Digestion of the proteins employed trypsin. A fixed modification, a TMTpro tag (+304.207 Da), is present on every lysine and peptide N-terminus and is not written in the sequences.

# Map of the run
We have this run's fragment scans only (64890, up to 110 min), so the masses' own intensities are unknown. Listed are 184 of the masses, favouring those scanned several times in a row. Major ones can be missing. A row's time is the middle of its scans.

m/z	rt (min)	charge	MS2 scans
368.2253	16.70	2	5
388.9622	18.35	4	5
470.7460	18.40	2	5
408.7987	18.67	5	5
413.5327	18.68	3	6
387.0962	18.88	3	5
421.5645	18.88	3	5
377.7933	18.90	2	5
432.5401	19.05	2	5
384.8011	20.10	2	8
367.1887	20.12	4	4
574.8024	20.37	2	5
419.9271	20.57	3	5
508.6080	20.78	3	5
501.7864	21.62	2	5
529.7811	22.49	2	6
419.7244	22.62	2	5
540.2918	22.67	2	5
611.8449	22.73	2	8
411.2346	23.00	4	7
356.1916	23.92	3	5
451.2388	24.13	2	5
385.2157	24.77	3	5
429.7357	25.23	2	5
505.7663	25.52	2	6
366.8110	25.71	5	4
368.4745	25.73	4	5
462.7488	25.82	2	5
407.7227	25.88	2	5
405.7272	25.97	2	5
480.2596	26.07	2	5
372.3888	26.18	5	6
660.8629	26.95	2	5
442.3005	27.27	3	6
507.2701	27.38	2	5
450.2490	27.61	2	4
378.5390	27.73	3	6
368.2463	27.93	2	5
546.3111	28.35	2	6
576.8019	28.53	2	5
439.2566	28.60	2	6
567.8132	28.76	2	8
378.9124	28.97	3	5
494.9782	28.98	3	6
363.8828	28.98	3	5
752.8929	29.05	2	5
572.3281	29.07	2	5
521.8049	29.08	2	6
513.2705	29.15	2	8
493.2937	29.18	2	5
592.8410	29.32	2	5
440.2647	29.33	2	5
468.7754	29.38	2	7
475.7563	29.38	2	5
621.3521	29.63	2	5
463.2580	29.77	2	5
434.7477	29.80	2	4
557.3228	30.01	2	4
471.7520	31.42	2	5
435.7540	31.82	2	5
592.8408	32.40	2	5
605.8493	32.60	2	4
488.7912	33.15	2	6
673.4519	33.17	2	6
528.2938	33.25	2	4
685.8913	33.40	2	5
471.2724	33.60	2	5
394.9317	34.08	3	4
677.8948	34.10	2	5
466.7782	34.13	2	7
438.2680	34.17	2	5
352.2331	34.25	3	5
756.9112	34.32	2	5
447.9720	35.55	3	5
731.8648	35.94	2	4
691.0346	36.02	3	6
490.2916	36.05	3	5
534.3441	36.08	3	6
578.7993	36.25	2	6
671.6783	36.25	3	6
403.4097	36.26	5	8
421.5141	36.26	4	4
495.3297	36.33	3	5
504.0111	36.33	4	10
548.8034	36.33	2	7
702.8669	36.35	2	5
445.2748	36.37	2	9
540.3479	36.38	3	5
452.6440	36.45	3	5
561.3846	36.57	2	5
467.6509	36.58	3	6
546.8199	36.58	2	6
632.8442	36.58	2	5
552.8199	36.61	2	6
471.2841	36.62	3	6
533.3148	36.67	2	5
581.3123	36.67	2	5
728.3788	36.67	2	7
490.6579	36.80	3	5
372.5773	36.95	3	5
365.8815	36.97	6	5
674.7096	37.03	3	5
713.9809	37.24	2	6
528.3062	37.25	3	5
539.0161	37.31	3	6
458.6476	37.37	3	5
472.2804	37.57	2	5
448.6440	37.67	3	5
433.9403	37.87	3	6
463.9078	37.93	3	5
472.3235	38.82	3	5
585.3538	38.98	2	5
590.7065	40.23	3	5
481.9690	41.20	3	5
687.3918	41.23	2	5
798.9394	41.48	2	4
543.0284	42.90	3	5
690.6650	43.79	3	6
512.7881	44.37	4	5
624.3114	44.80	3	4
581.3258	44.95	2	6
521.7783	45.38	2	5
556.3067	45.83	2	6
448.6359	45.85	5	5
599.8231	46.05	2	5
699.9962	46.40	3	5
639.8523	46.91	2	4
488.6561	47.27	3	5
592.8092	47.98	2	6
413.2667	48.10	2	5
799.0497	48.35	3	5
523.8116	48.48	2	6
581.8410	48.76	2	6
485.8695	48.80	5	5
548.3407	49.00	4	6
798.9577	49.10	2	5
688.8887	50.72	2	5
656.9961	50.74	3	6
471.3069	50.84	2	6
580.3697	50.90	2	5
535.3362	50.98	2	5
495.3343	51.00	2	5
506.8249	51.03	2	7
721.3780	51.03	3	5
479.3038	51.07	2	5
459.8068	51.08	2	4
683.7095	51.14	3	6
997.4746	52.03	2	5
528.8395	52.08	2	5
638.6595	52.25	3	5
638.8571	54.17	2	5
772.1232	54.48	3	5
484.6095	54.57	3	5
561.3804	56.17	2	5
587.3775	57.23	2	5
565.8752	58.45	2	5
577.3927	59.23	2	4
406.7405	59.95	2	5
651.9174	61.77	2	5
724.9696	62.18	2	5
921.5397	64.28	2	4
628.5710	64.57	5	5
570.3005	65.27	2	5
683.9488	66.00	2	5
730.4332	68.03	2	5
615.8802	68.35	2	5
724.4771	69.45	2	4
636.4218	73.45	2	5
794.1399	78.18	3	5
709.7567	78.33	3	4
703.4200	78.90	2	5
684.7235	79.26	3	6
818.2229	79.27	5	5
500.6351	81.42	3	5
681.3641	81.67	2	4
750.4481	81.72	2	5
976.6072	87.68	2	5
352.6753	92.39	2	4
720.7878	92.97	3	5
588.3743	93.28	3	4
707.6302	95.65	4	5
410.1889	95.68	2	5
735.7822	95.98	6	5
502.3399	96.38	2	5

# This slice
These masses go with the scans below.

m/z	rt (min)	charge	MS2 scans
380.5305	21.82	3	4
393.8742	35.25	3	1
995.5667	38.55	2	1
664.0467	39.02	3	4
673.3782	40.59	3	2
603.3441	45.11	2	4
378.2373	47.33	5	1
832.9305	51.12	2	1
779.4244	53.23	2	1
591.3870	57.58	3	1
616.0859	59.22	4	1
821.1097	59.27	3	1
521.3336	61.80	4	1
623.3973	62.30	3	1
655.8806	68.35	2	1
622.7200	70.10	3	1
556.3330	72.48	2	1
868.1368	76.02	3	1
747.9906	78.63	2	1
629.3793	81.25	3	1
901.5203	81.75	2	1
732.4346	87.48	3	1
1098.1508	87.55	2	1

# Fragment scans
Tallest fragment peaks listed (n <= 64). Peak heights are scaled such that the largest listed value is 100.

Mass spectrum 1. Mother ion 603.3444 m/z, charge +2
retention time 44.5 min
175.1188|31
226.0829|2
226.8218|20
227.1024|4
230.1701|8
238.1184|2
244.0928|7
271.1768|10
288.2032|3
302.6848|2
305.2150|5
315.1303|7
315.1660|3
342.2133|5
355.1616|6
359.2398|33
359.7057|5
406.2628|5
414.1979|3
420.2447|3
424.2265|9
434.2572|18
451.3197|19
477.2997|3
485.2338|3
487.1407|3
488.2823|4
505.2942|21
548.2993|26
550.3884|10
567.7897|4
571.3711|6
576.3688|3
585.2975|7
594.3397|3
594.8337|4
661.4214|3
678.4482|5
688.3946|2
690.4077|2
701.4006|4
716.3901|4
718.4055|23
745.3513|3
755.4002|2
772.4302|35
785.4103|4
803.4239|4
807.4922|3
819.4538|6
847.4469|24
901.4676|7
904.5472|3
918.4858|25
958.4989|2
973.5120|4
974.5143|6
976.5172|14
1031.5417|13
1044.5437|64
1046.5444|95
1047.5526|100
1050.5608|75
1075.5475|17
Labelled peaks: 175.12 y1; 288.20 y2; 359.24 y3; 488.28 y4; 701.40 y6; 772.43 y7; 434.26 b1; 505.29 b2; 718.41 b4; 847.45 b5; 918.49 b6; 271.18 y2-NH3; 342.21 y3-NH3; 585.30 y5-NH3; 755.40 y7-NH3; 406.26 a1; 477.30 a2; 576.37 a3; 690.41 a4; 819.45 a5; 594.34 precursor-H2O^2+; 594.83 precursor-NH3^2+; 315.13 int. NEA; 414.20 int. AVNE; 305.22 whole tag
ID: EAVNEALR 0.99

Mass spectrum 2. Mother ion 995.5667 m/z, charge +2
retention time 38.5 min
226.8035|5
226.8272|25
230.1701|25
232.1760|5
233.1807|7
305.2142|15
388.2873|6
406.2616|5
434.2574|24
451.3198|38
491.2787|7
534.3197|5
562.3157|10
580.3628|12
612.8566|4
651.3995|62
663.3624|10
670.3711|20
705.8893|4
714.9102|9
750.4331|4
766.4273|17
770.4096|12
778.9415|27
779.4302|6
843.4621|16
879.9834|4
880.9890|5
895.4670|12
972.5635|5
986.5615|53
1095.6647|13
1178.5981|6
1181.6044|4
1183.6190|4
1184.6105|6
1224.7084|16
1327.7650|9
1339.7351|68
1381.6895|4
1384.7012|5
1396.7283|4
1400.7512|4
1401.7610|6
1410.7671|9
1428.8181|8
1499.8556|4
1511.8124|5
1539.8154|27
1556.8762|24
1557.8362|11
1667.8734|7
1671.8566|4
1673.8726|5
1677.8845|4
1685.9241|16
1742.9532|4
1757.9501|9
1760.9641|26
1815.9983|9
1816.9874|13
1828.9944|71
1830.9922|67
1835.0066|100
Labelled peaks: 451.32 y1; 580.36 y2; 651.40 y3; 766.43 y4; 895.47 y5; 1327.77 y6; 1428.82 y7; 714.91 y7^2+; 1499.86 y8; 750.43 y8^2+; 1556.88 y9; 778.94 y9^2+; 434.26 b1; 491.28 b2; 562.32 b3; 663.36 b4; 1095.66 b5; 1224.71 b6; 612.86 b6^2+; 1339.74 b7; 670.37 b7^2+; 1410.77 b8; 705.89 b8^2+; 1539.82 b9; 770.41 b9^2+; 406.26 a1; 534.32 a3; 1511.81 a9; 986.56 precursor-H2O^2+; 305.21 whole tag
ID: EGATKEDAEK 0.99

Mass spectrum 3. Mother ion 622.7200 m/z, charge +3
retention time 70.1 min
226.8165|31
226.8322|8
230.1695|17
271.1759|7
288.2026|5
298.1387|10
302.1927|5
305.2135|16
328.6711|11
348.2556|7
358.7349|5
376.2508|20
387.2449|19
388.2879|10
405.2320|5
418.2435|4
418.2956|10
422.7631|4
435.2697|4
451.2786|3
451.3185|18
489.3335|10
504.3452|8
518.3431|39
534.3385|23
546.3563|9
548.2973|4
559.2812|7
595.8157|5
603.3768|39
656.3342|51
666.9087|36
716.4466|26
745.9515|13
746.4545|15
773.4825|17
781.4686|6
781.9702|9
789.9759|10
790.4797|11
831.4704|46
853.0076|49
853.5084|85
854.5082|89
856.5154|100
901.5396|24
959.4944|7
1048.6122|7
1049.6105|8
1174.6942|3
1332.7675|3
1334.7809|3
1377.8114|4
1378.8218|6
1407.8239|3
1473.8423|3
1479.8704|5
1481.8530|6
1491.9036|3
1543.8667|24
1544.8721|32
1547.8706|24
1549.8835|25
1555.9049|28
Labelled peaks: 288.20 y2; 435.27 y3; 534.34 y4; 831.47 y7; 1377.81 y9; 745.95 y10^2+; 376.25 b1; 489.33 b2; 603.38 b3; 518.34 b4^2+; 666.91 b7^2+; 716.45 b8^2+; 789.98 b9^2+; 271.18 y2-NH3; 418.24 y3-NH3; 781.47 b9-NH3^2+; 348.26 a1; 298.14 int. PAE; 305.21 whole tag; 746.45 y10^2+ isotope; 781.97 b9-NH3^2+ isotope; 790.48 b9^2+ isotope; 1378.82 y9 isotope
ID: ALNKPAEVFLR 0.99

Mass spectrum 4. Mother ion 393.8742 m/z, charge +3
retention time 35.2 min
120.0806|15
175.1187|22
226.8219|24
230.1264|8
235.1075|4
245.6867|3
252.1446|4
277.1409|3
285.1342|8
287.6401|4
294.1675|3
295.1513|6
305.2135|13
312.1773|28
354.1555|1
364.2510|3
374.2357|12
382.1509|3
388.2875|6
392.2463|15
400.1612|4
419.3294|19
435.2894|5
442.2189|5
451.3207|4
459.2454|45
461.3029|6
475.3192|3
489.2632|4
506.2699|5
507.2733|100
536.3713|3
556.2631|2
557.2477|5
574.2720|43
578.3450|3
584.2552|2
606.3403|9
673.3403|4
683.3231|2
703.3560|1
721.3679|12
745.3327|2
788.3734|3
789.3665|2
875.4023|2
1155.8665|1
Labelled peaks: 175.12 y1; 312.18 y2; 459.25 y3; 230.13 y3^2+; 574.27 y4; 287.64 y4^2+; 673.34 y5; 788.37 y6; 392.25 b1; 507.27 b2; 606.34 b3; 721.37 b4; 294.17 y2-H2O; 295.15 y2-NH3; 442.22 y3-NH3; 556.26 y4-H2O; 557.25 y4-NH3; 489.26 b2-H2O; 703.36 b4-H2O; 364.25 a1; 578.35 a3; 285.13 int. FH; 400.16 int. DFH; 120.08 imm(F); 305.21 whole tag
ID: SDVDFHR 0.99

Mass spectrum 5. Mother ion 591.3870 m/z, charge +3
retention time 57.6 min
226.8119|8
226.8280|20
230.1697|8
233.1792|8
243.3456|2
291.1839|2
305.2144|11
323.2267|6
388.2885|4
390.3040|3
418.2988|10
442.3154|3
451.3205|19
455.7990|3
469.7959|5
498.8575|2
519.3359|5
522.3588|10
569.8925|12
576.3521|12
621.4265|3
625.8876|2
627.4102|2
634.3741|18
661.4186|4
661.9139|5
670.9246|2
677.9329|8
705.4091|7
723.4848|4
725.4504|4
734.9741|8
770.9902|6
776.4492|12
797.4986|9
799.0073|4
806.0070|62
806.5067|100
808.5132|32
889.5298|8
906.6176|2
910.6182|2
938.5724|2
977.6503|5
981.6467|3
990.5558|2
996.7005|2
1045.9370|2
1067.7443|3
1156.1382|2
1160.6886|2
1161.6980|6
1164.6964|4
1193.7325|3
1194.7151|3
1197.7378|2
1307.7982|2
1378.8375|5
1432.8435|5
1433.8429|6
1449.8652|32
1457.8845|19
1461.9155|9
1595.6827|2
Labelled peaks: 451.32 y1; 442.32 y2^2+; 996.70 y3; 498.86 y3^2+; 1067.74 y4; 569.89 y5^2+; 627.41 y6^2+; 677.93 y7^2+; 418.30 b1; 634.37 b3; 705.41 b4; 776.45 b5; 889.53 b6; 661.42 b7^2+; 390.30 a1; 305.21 whole tag
ID: LTDAAIKK 0.99

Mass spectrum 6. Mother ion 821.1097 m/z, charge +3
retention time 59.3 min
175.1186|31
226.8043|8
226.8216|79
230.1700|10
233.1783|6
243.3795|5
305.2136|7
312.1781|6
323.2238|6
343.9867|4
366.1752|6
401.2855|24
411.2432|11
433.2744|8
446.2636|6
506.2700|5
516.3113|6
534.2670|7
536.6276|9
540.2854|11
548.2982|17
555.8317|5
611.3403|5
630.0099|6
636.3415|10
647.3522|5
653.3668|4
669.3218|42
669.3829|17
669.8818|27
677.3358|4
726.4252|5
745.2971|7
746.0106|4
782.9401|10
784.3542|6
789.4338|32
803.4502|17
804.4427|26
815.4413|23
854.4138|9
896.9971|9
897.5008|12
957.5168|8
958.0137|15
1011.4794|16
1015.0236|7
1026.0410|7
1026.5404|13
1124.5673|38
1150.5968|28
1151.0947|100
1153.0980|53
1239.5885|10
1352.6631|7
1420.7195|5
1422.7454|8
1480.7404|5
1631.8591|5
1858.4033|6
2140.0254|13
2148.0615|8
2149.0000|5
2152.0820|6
Labelled peaks: 175.12 y1; 312.18 y2; 411.24 y3; 540.29 y4; 669.32 y5; 784.35 y6; 1011.48 y8; 1124.57 y9; 1239.59 y10; 1352.66 y11; 957.52 y13^2+; 1015.02 y14^2+; 433.27 b1; 548.30 b2; 677.34 b3; 669.38 b6^2+; 782.94 b8^2+; 897.00 b10^2+; 1026.04 b12^2+; 815.44 precursor-NH3^3+; 366.18 int. EVH; 305.21 whole tag; 669.88 b6^2+ isotope; 897.50 b10^2+ isotope; 958.01 y13^2+ isotope; 1026.54 b12^2+ isotope
ID: QDEKLDINIDEEVHR 0.99

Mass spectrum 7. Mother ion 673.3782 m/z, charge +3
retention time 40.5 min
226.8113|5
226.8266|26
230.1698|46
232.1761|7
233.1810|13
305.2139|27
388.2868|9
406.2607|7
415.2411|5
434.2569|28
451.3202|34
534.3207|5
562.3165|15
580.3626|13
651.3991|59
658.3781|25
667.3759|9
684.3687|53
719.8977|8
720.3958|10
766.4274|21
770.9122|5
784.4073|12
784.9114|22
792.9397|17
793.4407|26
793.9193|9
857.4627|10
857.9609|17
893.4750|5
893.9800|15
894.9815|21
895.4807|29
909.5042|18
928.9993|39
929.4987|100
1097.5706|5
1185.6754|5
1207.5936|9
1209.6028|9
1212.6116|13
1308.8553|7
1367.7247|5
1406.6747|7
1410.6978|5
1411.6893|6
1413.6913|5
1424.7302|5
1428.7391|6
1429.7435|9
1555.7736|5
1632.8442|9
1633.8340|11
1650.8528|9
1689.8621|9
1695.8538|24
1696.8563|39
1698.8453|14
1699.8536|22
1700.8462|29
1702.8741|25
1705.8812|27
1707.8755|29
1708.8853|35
Against scan 2, the neutral mass is about 27.99 Da heavier. Shared peaks include scan 2's b1, b3, y1, y2, y3 and y4. Shifted by that mass, divided by the ion's charge: scan 2's b7 to 1367.72, b7^2+ to 684.37, b9^2+ to 784.41, y9^2+ to 792.94.
Labelled peaks: 451.32 y1; 580.36 y2; 651.40 y3; 766.43 y4; 792.94 y9^2+; 434.26 b1; 562.32 b3; 1367.72 b7; 684.37 b7^2+; 784.41 b9^2+; 720.40 y7-NH3^2+; 406.26 a1; 534.32 a3; 667.38 precursor-H2O^3+; 305.21 whole tag; 784.91 b9^2+ isotope; 793.44 y9^2+ isotope
ID: EGAT[Formyl]KEDAEK 0.90

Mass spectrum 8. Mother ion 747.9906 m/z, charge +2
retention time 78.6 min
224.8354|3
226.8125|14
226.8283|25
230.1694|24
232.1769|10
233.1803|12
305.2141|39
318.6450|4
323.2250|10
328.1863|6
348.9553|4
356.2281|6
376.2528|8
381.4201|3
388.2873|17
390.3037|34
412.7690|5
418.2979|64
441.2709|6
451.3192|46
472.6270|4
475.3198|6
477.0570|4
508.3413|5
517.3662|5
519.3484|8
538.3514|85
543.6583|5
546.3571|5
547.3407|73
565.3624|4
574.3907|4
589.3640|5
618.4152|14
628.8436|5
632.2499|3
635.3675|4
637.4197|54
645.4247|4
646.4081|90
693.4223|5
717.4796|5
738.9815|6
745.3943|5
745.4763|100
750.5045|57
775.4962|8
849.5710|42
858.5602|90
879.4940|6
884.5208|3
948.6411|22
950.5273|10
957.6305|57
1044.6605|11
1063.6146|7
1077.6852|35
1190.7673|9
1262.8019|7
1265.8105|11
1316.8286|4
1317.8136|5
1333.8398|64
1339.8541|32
Labelled peaks: 451.32 y1; 538.35 y2; 637.42 y3; 750.50 y4; 849.57 y5; 948.64 y6; 1077.69 y7; 418.30 b1; 547.34 b2; 646.41 b3; 745.48 b4; 858.56 b5; 957.63 b6; 1044.66 b7; 390.30 a1; 519.35 a2; 618.42 a3; 717.48 a4; 738.98 precursor-H2O^2+; 328.19 int. EVV; 441.27 int. EVVL; 305.21 whole tag
ID: IEVVLVSK 0.99

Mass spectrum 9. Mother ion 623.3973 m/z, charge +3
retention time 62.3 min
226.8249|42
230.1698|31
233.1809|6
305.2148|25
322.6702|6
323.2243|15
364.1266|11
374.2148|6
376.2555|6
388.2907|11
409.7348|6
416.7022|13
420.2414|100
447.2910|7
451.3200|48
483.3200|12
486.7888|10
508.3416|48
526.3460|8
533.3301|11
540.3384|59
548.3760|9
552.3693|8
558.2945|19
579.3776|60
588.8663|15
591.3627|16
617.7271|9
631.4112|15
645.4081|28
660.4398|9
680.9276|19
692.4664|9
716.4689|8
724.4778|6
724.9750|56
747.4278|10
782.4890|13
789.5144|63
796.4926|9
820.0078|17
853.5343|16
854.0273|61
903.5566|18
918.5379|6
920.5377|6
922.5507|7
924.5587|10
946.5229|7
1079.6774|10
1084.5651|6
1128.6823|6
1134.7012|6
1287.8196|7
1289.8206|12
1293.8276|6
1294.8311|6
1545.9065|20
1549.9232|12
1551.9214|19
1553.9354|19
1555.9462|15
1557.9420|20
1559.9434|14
Labelled peaks: 451.32 y1; 508.34 y2; 579.38 y3; 692.47 y4; 789.51 y5; 903.56 y6; 724.98 y8^2+; 420.24 b1; 533.33 b2; 483.32 b3^2+; 1079.68 b4; 540.34 b4^2+; 588.87 b5^2+; 1289.82 b6; 645.41 b6^2+; 680.93 b7^2+; 716.47 y8-NH3^2+; 617.73 precursor-NH3^3+; 660.44 int. LKN; 305.21 whole tag
ID: N[Deamidated]LKNPLAGK 0.99

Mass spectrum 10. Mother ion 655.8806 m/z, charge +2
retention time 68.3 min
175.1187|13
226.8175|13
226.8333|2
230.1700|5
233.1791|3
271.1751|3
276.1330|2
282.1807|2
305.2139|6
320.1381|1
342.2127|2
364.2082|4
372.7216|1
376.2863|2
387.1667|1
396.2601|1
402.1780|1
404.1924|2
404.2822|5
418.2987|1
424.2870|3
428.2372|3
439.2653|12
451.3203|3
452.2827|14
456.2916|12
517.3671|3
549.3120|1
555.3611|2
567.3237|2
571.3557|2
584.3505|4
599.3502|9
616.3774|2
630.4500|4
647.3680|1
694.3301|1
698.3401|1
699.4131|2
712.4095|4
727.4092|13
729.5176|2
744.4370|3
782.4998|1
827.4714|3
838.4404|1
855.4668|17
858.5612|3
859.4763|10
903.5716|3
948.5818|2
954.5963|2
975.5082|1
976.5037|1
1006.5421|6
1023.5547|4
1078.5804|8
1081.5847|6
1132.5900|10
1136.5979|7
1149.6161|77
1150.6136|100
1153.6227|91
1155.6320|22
Labelled peaks: 175.12 y1; 456.29 y4; 584.35 y5; 712.41 y6; 859.48 y7; 452.28 b1; 599.35 b2; 727.41 b3; 855.47 b4; 1023.55 b6; 271.18 y2-NH3; 342.21 y3-NH3; 439.27 y4-NH3; 567.32 y5-NH3; 838.44 b4-NH3; 424.29 a1; 571.36 a2; 699.41 a3; 827.47 a4; 647.37 precursor-NH3^2+; 282.18 int. PAL; 404.19 int. FQQ; 305.21 whole tag
ID: FFQQPALR 0.99

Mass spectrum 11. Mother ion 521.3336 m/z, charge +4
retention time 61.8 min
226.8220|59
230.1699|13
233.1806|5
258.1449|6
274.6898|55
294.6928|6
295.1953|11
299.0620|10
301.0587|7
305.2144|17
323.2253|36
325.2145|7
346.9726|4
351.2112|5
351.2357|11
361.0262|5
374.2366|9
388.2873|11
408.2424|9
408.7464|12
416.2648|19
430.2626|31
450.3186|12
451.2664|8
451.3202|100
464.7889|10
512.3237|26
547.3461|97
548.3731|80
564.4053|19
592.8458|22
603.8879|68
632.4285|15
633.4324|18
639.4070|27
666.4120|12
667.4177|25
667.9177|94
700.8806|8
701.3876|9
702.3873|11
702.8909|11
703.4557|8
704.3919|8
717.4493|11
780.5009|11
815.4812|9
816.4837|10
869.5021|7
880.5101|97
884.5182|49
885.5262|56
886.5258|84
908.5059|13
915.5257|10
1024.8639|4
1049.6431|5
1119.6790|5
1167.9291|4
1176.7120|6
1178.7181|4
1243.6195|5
Labelled peaks: 451.32 y1; 548.37 y2; 274.69 y2^2+; 325.21 y3^2+; 547.35 b5^2+; 603.89 b6^2+; 639.41 b7^2+; 667.92 b8^2+; 717.45 b9^2+; 430.26 y6-NH3^2+; 258.14 int. GVT; 305.21 whole tag
ID: KVEGALAGVTPK 0.99

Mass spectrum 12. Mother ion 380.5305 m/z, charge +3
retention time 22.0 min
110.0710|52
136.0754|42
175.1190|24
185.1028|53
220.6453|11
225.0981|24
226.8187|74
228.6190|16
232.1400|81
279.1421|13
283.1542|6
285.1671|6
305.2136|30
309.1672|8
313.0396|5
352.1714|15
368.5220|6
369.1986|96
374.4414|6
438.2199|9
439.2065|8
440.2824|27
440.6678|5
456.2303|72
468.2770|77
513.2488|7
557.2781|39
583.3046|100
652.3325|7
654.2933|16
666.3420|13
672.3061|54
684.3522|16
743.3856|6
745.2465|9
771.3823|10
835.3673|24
Labelled peaks: 175.12 y1; 232.14 y2; 369.20 y3; 185.10 y3^2+; 456.23 y4; 228.62 y4^2+; 557.28 y5; 279.14 y5^2+; 672.31 y6; 468.28 b1; 583.30 b2; 684.35 b3; 771.38 b4; 352.17 y3-NH3; 438.22 y4-H2O; 439.21 y4-NH3; 654.29 y6-H2O; 666.34 b3-H2O; 440.28 a1; 743.39 a4; 225.10 int. SH; 110.07 imm(H); 136.08 imm(Y); 305.21 whole tag
ID: YDTSHGR 0.99

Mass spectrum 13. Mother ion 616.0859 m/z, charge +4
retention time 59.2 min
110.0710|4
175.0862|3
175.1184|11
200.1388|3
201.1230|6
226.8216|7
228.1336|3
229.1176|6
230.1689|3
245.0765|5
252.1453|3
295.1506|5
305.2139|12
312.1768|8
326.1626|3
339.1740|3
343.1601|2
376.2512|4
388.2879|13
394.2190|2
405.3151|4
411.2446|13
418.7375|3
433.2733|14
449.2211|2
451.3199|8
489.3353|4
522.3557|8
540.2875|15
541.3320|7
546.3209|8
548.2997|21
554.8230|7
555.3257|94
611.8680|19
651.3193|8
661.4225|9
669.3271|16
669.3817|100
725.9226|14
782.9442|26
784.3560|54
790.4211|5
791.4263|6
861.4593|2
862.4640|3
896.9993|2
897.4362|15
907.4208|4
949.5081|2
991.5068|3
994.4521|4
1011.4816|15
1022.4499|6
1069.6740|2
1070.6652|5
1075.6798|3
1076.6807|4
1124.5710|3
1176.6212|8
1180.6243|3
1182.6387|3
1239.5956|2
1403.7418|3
Same neutral mass as scan 6, at another charge and at about the same time. Recurring here: that scan's y2, y3, y4, y5, y6, y8, y9 and y10.
Labelled peaks: 175.12 y1; 312.18 y2; 411.24 y3; 540.29 y4; 669.33 y5; 784.36 y6; 897.44 y7; 449.22 y7^2+; 1011.48 y8; 1124.57 y9; 1239.60 y10; 433.27 b1; 548.30 b2; 555.33 b4^2+; 611.87 b5^2+; 669.38 b6^2+; 725.92 b7^2+; 782.94 b8^2+; 897.00 b10^2+; 295.15 y2-NH3; 394.22 y3-NH3; 651.32 y5-H2O; 326.16 y5-H2O^2+; 994.45 y8-NH3; 546.32 b4-H2O^2+; 200.14 int. IN-CO; 201.12 int. LD-CO; 228.13 int. IN; 229.12 int. LD; 245.08 int. DE; 343.16 int. DIN; 661.42 int. KLD; 110.07 imm(H); 305.21 whole tag
ID: QDEKLDINIDEEVHR 0.99

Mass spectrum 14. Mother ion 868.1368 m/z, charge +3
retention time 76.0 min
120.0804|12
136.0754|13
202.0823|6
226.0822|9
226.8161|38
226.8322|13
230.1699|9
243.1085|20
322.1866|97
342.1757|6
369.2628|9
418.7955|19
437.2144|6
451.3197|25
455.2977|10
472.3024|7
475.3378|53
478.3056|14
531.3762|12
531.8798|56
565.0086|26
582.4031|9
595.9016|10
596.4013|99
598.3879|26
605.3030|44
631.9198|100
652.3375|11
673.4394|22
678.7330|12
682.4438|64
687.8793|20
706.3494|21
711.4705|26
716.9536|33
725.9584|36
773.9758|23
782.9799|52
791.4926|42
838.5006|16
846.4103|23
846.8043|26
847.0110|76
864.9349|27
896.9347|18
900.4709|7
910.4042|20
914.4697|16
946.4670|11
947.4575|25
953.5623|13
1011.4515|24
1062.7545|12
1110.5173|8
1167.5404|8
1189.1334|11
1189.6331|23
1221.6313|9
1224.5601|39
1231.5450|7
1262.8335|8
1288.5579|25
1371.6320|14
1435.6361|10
Labelled peaks: 451.32 y1; 598.39 y2; 711.47 y3; 652.34 b8^2+; 896.93 b12^2+; 946.47 b13^2+; 846.80 precursor-CH4SO^3+; 120.08 imm(F); 136.08 imm(Y)
ID: FQRPYGSYVM[Oxidation]ENVLFK 0.90

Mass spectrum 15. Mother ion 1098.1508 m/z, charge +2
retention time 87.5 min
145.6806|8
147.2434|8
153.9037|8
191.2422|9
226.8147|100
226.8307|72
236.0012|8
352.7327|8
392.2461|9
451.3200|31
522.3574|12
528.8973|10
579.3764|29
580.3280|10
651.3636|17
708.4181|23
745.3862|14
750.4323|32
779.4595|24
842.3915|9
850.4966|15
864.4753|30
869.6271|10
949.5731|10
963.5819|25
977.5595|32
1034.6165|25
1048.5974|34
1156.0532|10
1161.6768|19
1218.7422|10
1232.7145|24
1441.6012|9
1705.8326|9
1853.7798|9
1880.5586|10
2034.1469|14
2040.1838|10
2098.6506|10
Labelled peaks: 451.32 y1; 522.36 y2; 579.38 y3; 708.42 y4; 779.46 y5; 850.50 y6; 963.58 y7; 1034.62 y8; 1218.74 y10; 392.25 b1; 580.33 b3; 651.36 b4; 750.43 b5; 864.48 b6; 977.56 b7; 1048.60 b8; 1161.68 b9; 1232.71 b10
ID: SSTAVNLALALAAEGAK 0.99

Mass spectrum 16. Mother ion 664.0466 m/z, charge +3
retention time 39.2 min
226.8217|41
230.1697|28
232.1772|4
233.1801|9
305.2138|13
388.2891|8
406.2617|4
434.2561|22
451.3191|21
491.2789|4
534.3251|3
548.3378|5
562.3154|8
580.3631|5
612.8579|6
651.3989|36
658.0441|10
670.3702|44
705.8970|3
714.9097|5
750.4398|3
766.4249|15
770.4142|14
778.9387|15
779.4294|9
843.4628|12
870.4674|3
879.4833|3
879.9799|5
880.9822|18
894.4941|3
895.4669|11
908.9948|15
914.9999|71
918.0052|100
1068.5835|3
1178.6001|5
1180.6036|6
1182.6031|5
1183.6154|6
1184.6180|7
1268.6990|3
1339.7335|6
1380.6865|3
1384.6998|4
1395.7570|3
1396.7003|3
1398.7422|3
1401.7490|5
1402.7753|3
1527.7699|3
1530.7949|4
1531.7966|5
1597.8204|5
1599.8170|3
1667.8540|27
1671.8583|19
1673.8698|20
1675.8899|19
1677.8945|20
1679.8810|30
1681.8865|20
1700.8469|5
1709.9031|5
Same neutral mass as scan 2, at another charge. Recurring here: scan 2's b9^2+, y1, y2, y3, y4, y5, y7^2+ and y9^2+.
Labelled peaks: 451.32 y1; 580.36 y2; 651.40 y3; 766.42 y4; 895.47 y5; 714.91 y7^2+; 778.94 y9^2+; 434.26 b1; 491.28 b2; 562.32 b3; 548.34 b5^2+; 612.86 b6^2+; 1339.73 b7; 670.37 b7^2+; 705.90 b8^2+; 770.41 b9^2+; 406.26 a1; 534.33 a3; 658.04 precursor-H2O^3+; 305.21 whole tag
ID: EGATKEDAEK 0.99

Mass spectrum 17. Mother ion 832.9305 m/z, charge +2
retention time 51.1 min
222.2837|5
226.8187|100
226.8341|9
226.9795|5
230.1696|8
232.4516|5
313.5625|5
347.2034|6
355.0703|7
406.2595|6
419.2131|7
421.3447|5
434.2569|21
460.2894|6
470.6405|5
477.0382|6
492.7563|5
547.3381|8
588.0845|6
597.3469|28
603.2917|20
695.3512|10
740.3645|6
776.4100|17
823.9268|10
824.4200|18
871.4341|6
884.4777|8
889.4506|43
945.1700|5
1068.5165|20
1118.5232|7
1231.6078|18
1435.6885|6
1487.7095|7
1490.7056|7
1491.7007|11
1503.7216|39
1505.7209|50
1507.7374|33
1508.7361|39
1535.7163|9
Labelled peaks: 347.20 y3; 460.29 y4; 597.35 y5; 889.45 y7; 1118.52 y9; 1231.61 y10; 434.26 b1; 547.34 b2; 776.41 b4; 1068.52 b6; 603.29 b7^2+; 695.35 b9^2+; 871.43 y7-H2O; 406.26 a1; 823.93 precursor-H2O^2+; 824.42 precursor-NH3^2+
ID: EINDYEHLATR 0.99

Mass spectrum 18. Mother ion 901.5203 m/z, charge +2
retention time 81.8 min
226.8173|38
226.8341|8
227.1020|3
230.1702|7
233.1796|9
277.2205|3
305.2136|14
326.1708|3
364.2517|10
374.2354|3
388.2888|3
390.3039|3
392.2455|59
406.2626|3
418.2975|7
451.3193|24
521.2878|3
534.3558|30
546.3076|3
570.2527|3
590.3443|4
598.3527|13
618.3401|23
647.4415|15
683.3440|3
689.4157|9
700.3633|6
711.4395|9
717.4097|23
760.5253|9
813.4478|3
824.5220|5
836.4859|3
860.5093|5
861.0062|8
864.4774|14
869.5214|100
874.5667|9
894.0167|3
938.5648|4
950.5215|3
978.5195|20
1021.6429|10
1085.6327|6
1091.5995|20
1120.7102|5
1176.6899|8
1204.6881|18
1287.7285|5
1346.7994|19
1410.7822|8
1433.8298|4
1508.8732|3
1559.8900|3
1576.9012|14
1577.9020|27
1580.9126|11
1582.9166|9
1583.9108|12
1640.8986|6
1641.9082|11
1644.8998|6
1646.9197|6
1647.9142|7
Labelled peaks: 451.32 y1; 598.35 y2; 711.44 y3; 824.52 y4; 938.56 y5; 1085.63 y6; 392.25 b1; 618.34 b3; 717.41 b4; 864.48 b5; 978.52 b6; 1091.60 b7; 1204.69 b8; 534.36 y2-CH4SO; 647.44 y3-CH4SO; 760.53 y4-CH4SO; 874.57 y5-CH4SO; 1120.71 y7-CH4SO; 1346.80 y9-CH4SO; 1287.73 b9-CH4SO; 364.25 a1; 590.34 a3; 689.42 a4; 836.49 a5; 950.52 a6; 1176.69 a8; 869.52 precursor-CH4SO^2+; 326.17 int. PEV; 700.36 int. PEVFNL; 305.21 whole tag
ID: SPEVFNLIM[Oxidation]K 0.99

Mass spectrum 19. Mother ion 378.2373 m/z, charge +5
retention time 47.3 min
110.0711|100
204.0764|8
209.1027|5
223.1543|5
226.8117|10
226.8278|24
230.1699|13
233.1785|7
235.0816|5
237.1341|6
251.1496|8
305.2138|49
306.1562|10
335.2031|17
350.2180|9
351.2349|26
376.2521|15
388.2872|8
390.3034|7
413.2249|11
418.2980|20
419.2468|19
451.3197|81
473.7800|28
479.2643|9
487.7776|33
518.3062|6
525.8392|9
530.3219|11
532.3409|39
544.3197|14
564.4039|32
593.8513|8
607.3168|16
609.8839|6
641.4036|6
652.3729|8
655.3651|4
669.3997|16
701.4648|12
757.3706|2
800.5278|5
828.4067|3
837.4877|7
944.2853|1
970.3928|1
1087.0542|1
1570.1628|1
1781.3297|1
Labelled peaks: 451.32 y1; 564.40 y2; 701.46 y3; 351.23 y3^2+; 800.53 y4; 525.84 y6^2+; 609.88 y8^2+; 418.30 b1; 532.34 b2; 669.40 b3; 335.20 b3^2+; 837.49 b5; 419.25 b5^2+; 487.78 b6^2+; 544.32 b7^2+; 593.85 b8^2+; 652.37 b3-NH3; 479.26 b6-NH3^2+; 390.30 a1; 641.40 a3; 209.10 int. AH; 223.15 int. HI-CO; 237.13 int. VH; 251.15 int. HI; 306.16 int. HPA; 350.22 int. HIV; 518.31 int. PAHIV; 655.37 int. PAHIVH; 110.07 imm(H); 305.21 whole tag
ID: LNHPAHIVHLK 0.99

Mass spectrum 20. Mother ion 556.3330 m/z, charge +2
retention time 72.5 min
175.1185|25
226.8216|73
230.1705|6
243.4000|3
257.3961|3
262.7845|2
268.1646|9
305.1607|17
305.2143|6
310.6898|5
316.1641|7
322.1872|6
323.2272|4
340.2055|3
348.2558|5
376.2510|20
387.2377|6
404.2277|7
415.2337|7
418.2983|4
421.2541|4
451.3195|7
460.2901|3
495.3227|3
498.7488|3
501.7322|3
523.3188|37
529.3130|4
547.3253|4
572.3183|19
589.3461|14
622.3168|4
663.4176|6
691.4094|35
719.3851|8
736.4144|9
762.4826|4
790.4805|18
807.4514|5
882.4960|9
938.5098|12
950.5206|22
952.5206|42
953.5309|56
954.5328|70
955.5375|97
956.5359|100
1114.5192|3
Labelled peaks: 175.12 y1; 322.19 y2; 421.25 y3; 589.35 y5; 736.41 y6; 376.25 b1; 523.32 b2; 691.41 b4; 790.48 b5; 305.16 y2-NH3; 404.23 y3-NH3; 572.32 y5-NH3; 719.39 y6-NH3; 348.26 a1; 495.32 a2; 663.42 a4; 762.48 a5; 547.33 precursor-H2O^2+; 268.16 int. PAV; 316.16 int. FPA; 415.23 int. FPAV; 305.21 whole tag
ID: AFPAVFR 0.99

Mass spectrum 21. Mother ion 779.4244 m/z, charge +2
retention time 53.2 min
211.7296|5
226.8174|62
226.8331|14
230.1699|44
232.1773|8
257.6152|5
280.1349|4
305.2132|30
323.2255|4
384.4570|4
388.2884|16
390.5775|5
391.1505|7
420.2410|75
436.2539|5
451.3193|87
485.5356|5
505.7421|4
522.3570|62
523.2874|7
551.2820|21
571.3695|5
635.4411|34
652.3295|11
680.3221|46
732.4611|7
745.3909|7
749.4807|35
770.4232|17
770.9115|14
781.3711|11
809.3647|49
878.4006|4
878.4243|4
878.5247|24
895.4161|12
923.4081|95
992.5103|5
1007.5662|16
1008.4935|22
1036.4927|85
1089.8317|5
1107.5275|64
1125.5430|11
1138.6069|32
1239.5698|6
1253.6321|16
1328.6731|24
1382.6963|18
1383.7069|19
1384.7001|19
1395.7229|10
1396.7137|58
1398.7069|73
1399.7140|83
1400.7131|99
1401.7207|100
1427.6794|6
Labelled peaks: 451.32 y1; 522.36 y2; 635.44 y3; 749.48 y4; 878.52 y5; 1007.57 y6; 1138.61 y7; 420.24 b1; 551.28 b2; 680.32 b3; 809.36 b4; 923.41 b5; 1036.49 b6; 1107.53 b7; 732.46 y4-NH3; 523.29 a2; 652.33 a3; 781.37 a4; 895.42 a5; 1008.49 a6; 770.42 precursor-H2O^2+; 770.91 precursor-NH3^2+; 305.21 whole tag
ID: DMEENLAK 0.99

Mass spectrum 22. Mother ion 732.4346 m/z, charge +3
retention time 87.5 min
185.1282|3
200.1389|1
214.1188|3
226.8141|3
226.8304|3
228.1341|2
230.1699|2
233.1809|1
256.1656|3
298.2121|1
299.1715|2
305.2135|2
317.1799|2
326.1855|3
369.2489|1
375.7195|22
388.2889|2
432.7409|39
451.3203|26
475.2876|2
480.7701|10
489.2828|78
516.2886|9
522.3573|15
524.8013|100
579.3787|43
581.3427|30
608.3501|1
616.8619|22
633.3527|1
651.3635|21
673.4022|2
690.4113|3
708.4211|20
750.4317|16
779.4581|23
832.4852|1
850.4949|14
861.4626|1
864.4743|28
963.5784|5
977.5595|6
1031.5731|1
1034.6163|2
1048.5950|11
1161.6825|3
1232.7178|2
The same neutral mass as scan 15, at another charge and at about the same time. Shared peaks include scan 15's y1, y2, y3, y4, y5, y6, y7 and y8.
Labelled peaks: 451.32 y1; 522.36 y2; 579.38 y3; 708.42 y4; 779.46 y5; 850.49 y6; 963.58 y7; 1034.62 y8; 651.36 b4; 750.43 b5; 864.47 b6; 977.56 b7; 1048.60 b8; 1161.68 b9; 1232.72 b10; 690.41 y4-H2O; 832.49 y6-H2O; 633.35 b4-H2O; 1031.57 b8-NH3; 185.13 int. LA; 200.14 int. NL-CO; 214.12 int. VN; 228.13 int. NL; 256.17 int. ALA; 298.21 int. LAL; 299.17 int. NLA; 369.25 int. LALA; 305.21 whole tag
ID: SSTAVNLALALAAEGAK 0.99

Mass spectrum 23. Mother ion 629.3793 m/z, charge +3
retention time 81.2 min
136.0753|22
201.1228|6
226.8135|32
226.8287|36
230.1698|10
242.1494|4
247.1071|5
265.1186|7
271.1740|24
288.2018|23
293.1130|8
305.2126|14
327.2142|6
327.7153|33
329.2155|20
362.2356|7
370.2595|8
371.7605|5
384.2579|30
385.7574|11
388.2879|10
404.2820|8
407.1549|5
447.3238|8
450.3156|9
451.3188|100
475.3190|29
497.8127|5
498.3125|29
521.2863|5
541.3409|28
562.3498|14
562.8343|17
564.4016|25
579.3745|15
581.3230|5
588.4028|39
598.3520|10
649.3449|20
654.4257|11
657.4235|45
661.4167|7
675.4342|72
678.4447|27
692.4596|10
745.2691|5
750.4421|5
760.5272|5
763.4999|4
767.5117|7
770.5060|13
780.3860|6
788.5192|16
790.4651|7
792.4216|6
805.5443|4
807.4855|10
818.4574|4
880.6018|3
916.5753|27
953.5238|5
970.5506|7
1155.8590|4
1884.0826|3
Labelled peaks: 451.32 y1; 564.40 y2; 678.44 y3; 807.49 y4; 970.55 y5; 362.24 b1; 475.32 b2; 588.40 b3; 675.43 b4; 788.52 b5; 916.58 b6; 661.42 y3-NH3; 790.47 y4-NH3; 953.52 y5-NH3; 657.42 b4-H2O; 770.51 b5-H2O; 447.32 a2; 760.53 a5; 201.12 int. LS; 242.15 int. LQ; 265.12 int. YE-CO; 293.11 int. YE; 407.15 int. YEN; 136.08 imm(Y); 305.21 whole tag
ID: GILSLQYENLK 0.99
Likely co-fragmented peptide: VHLLLDEALQK, charge 3, m/z 629.72; its peaks: 541.34 b2; 579.37 y2; 654.43 b3; 692.46 y3; 763.50 y4; 767.51 b4

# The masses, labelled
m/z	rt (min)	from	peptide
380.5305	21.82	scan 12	YDTSHGR
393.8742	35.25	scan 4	SDVDFHR
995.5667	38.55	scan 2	EGATKEDAEK
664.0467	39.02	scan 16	EGATKEDAEK
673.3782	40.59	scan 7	EGAT[Formyl]KEDAEK
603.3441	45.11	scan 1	EAVNEALR
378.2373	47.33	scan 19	LNHPAHIVHLK
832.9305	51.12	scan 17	EINDYEHLATR
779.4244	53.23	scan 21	DMEENLAK
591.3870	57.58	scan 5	LTDAAIKK
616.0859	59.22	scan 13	QDEKLDINIDEEVHR
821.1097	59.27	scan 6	QDEKLDINIDEEVHR
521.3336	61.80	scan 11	KVEGALAGVTPK
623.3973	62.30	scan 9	N[Deamidated]LKNPLAGK
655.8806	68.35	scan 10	FFQQPALR
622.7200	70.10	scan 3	ALNKPAEVFLR
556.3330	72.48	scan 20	AFPAVFR
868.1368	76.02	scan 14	FQRPYGSYVM[Oxidation]ENVLFK
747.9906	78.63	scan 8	IEVVLVSK
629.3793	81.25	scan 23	GILSLQYENLK
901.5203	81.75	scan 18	SPEVFNLIM[Oxidation]K
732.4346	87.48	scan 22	SSTAVNLALALAAEGAK
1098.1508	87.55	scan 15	SSTAVNLALALAAEGAK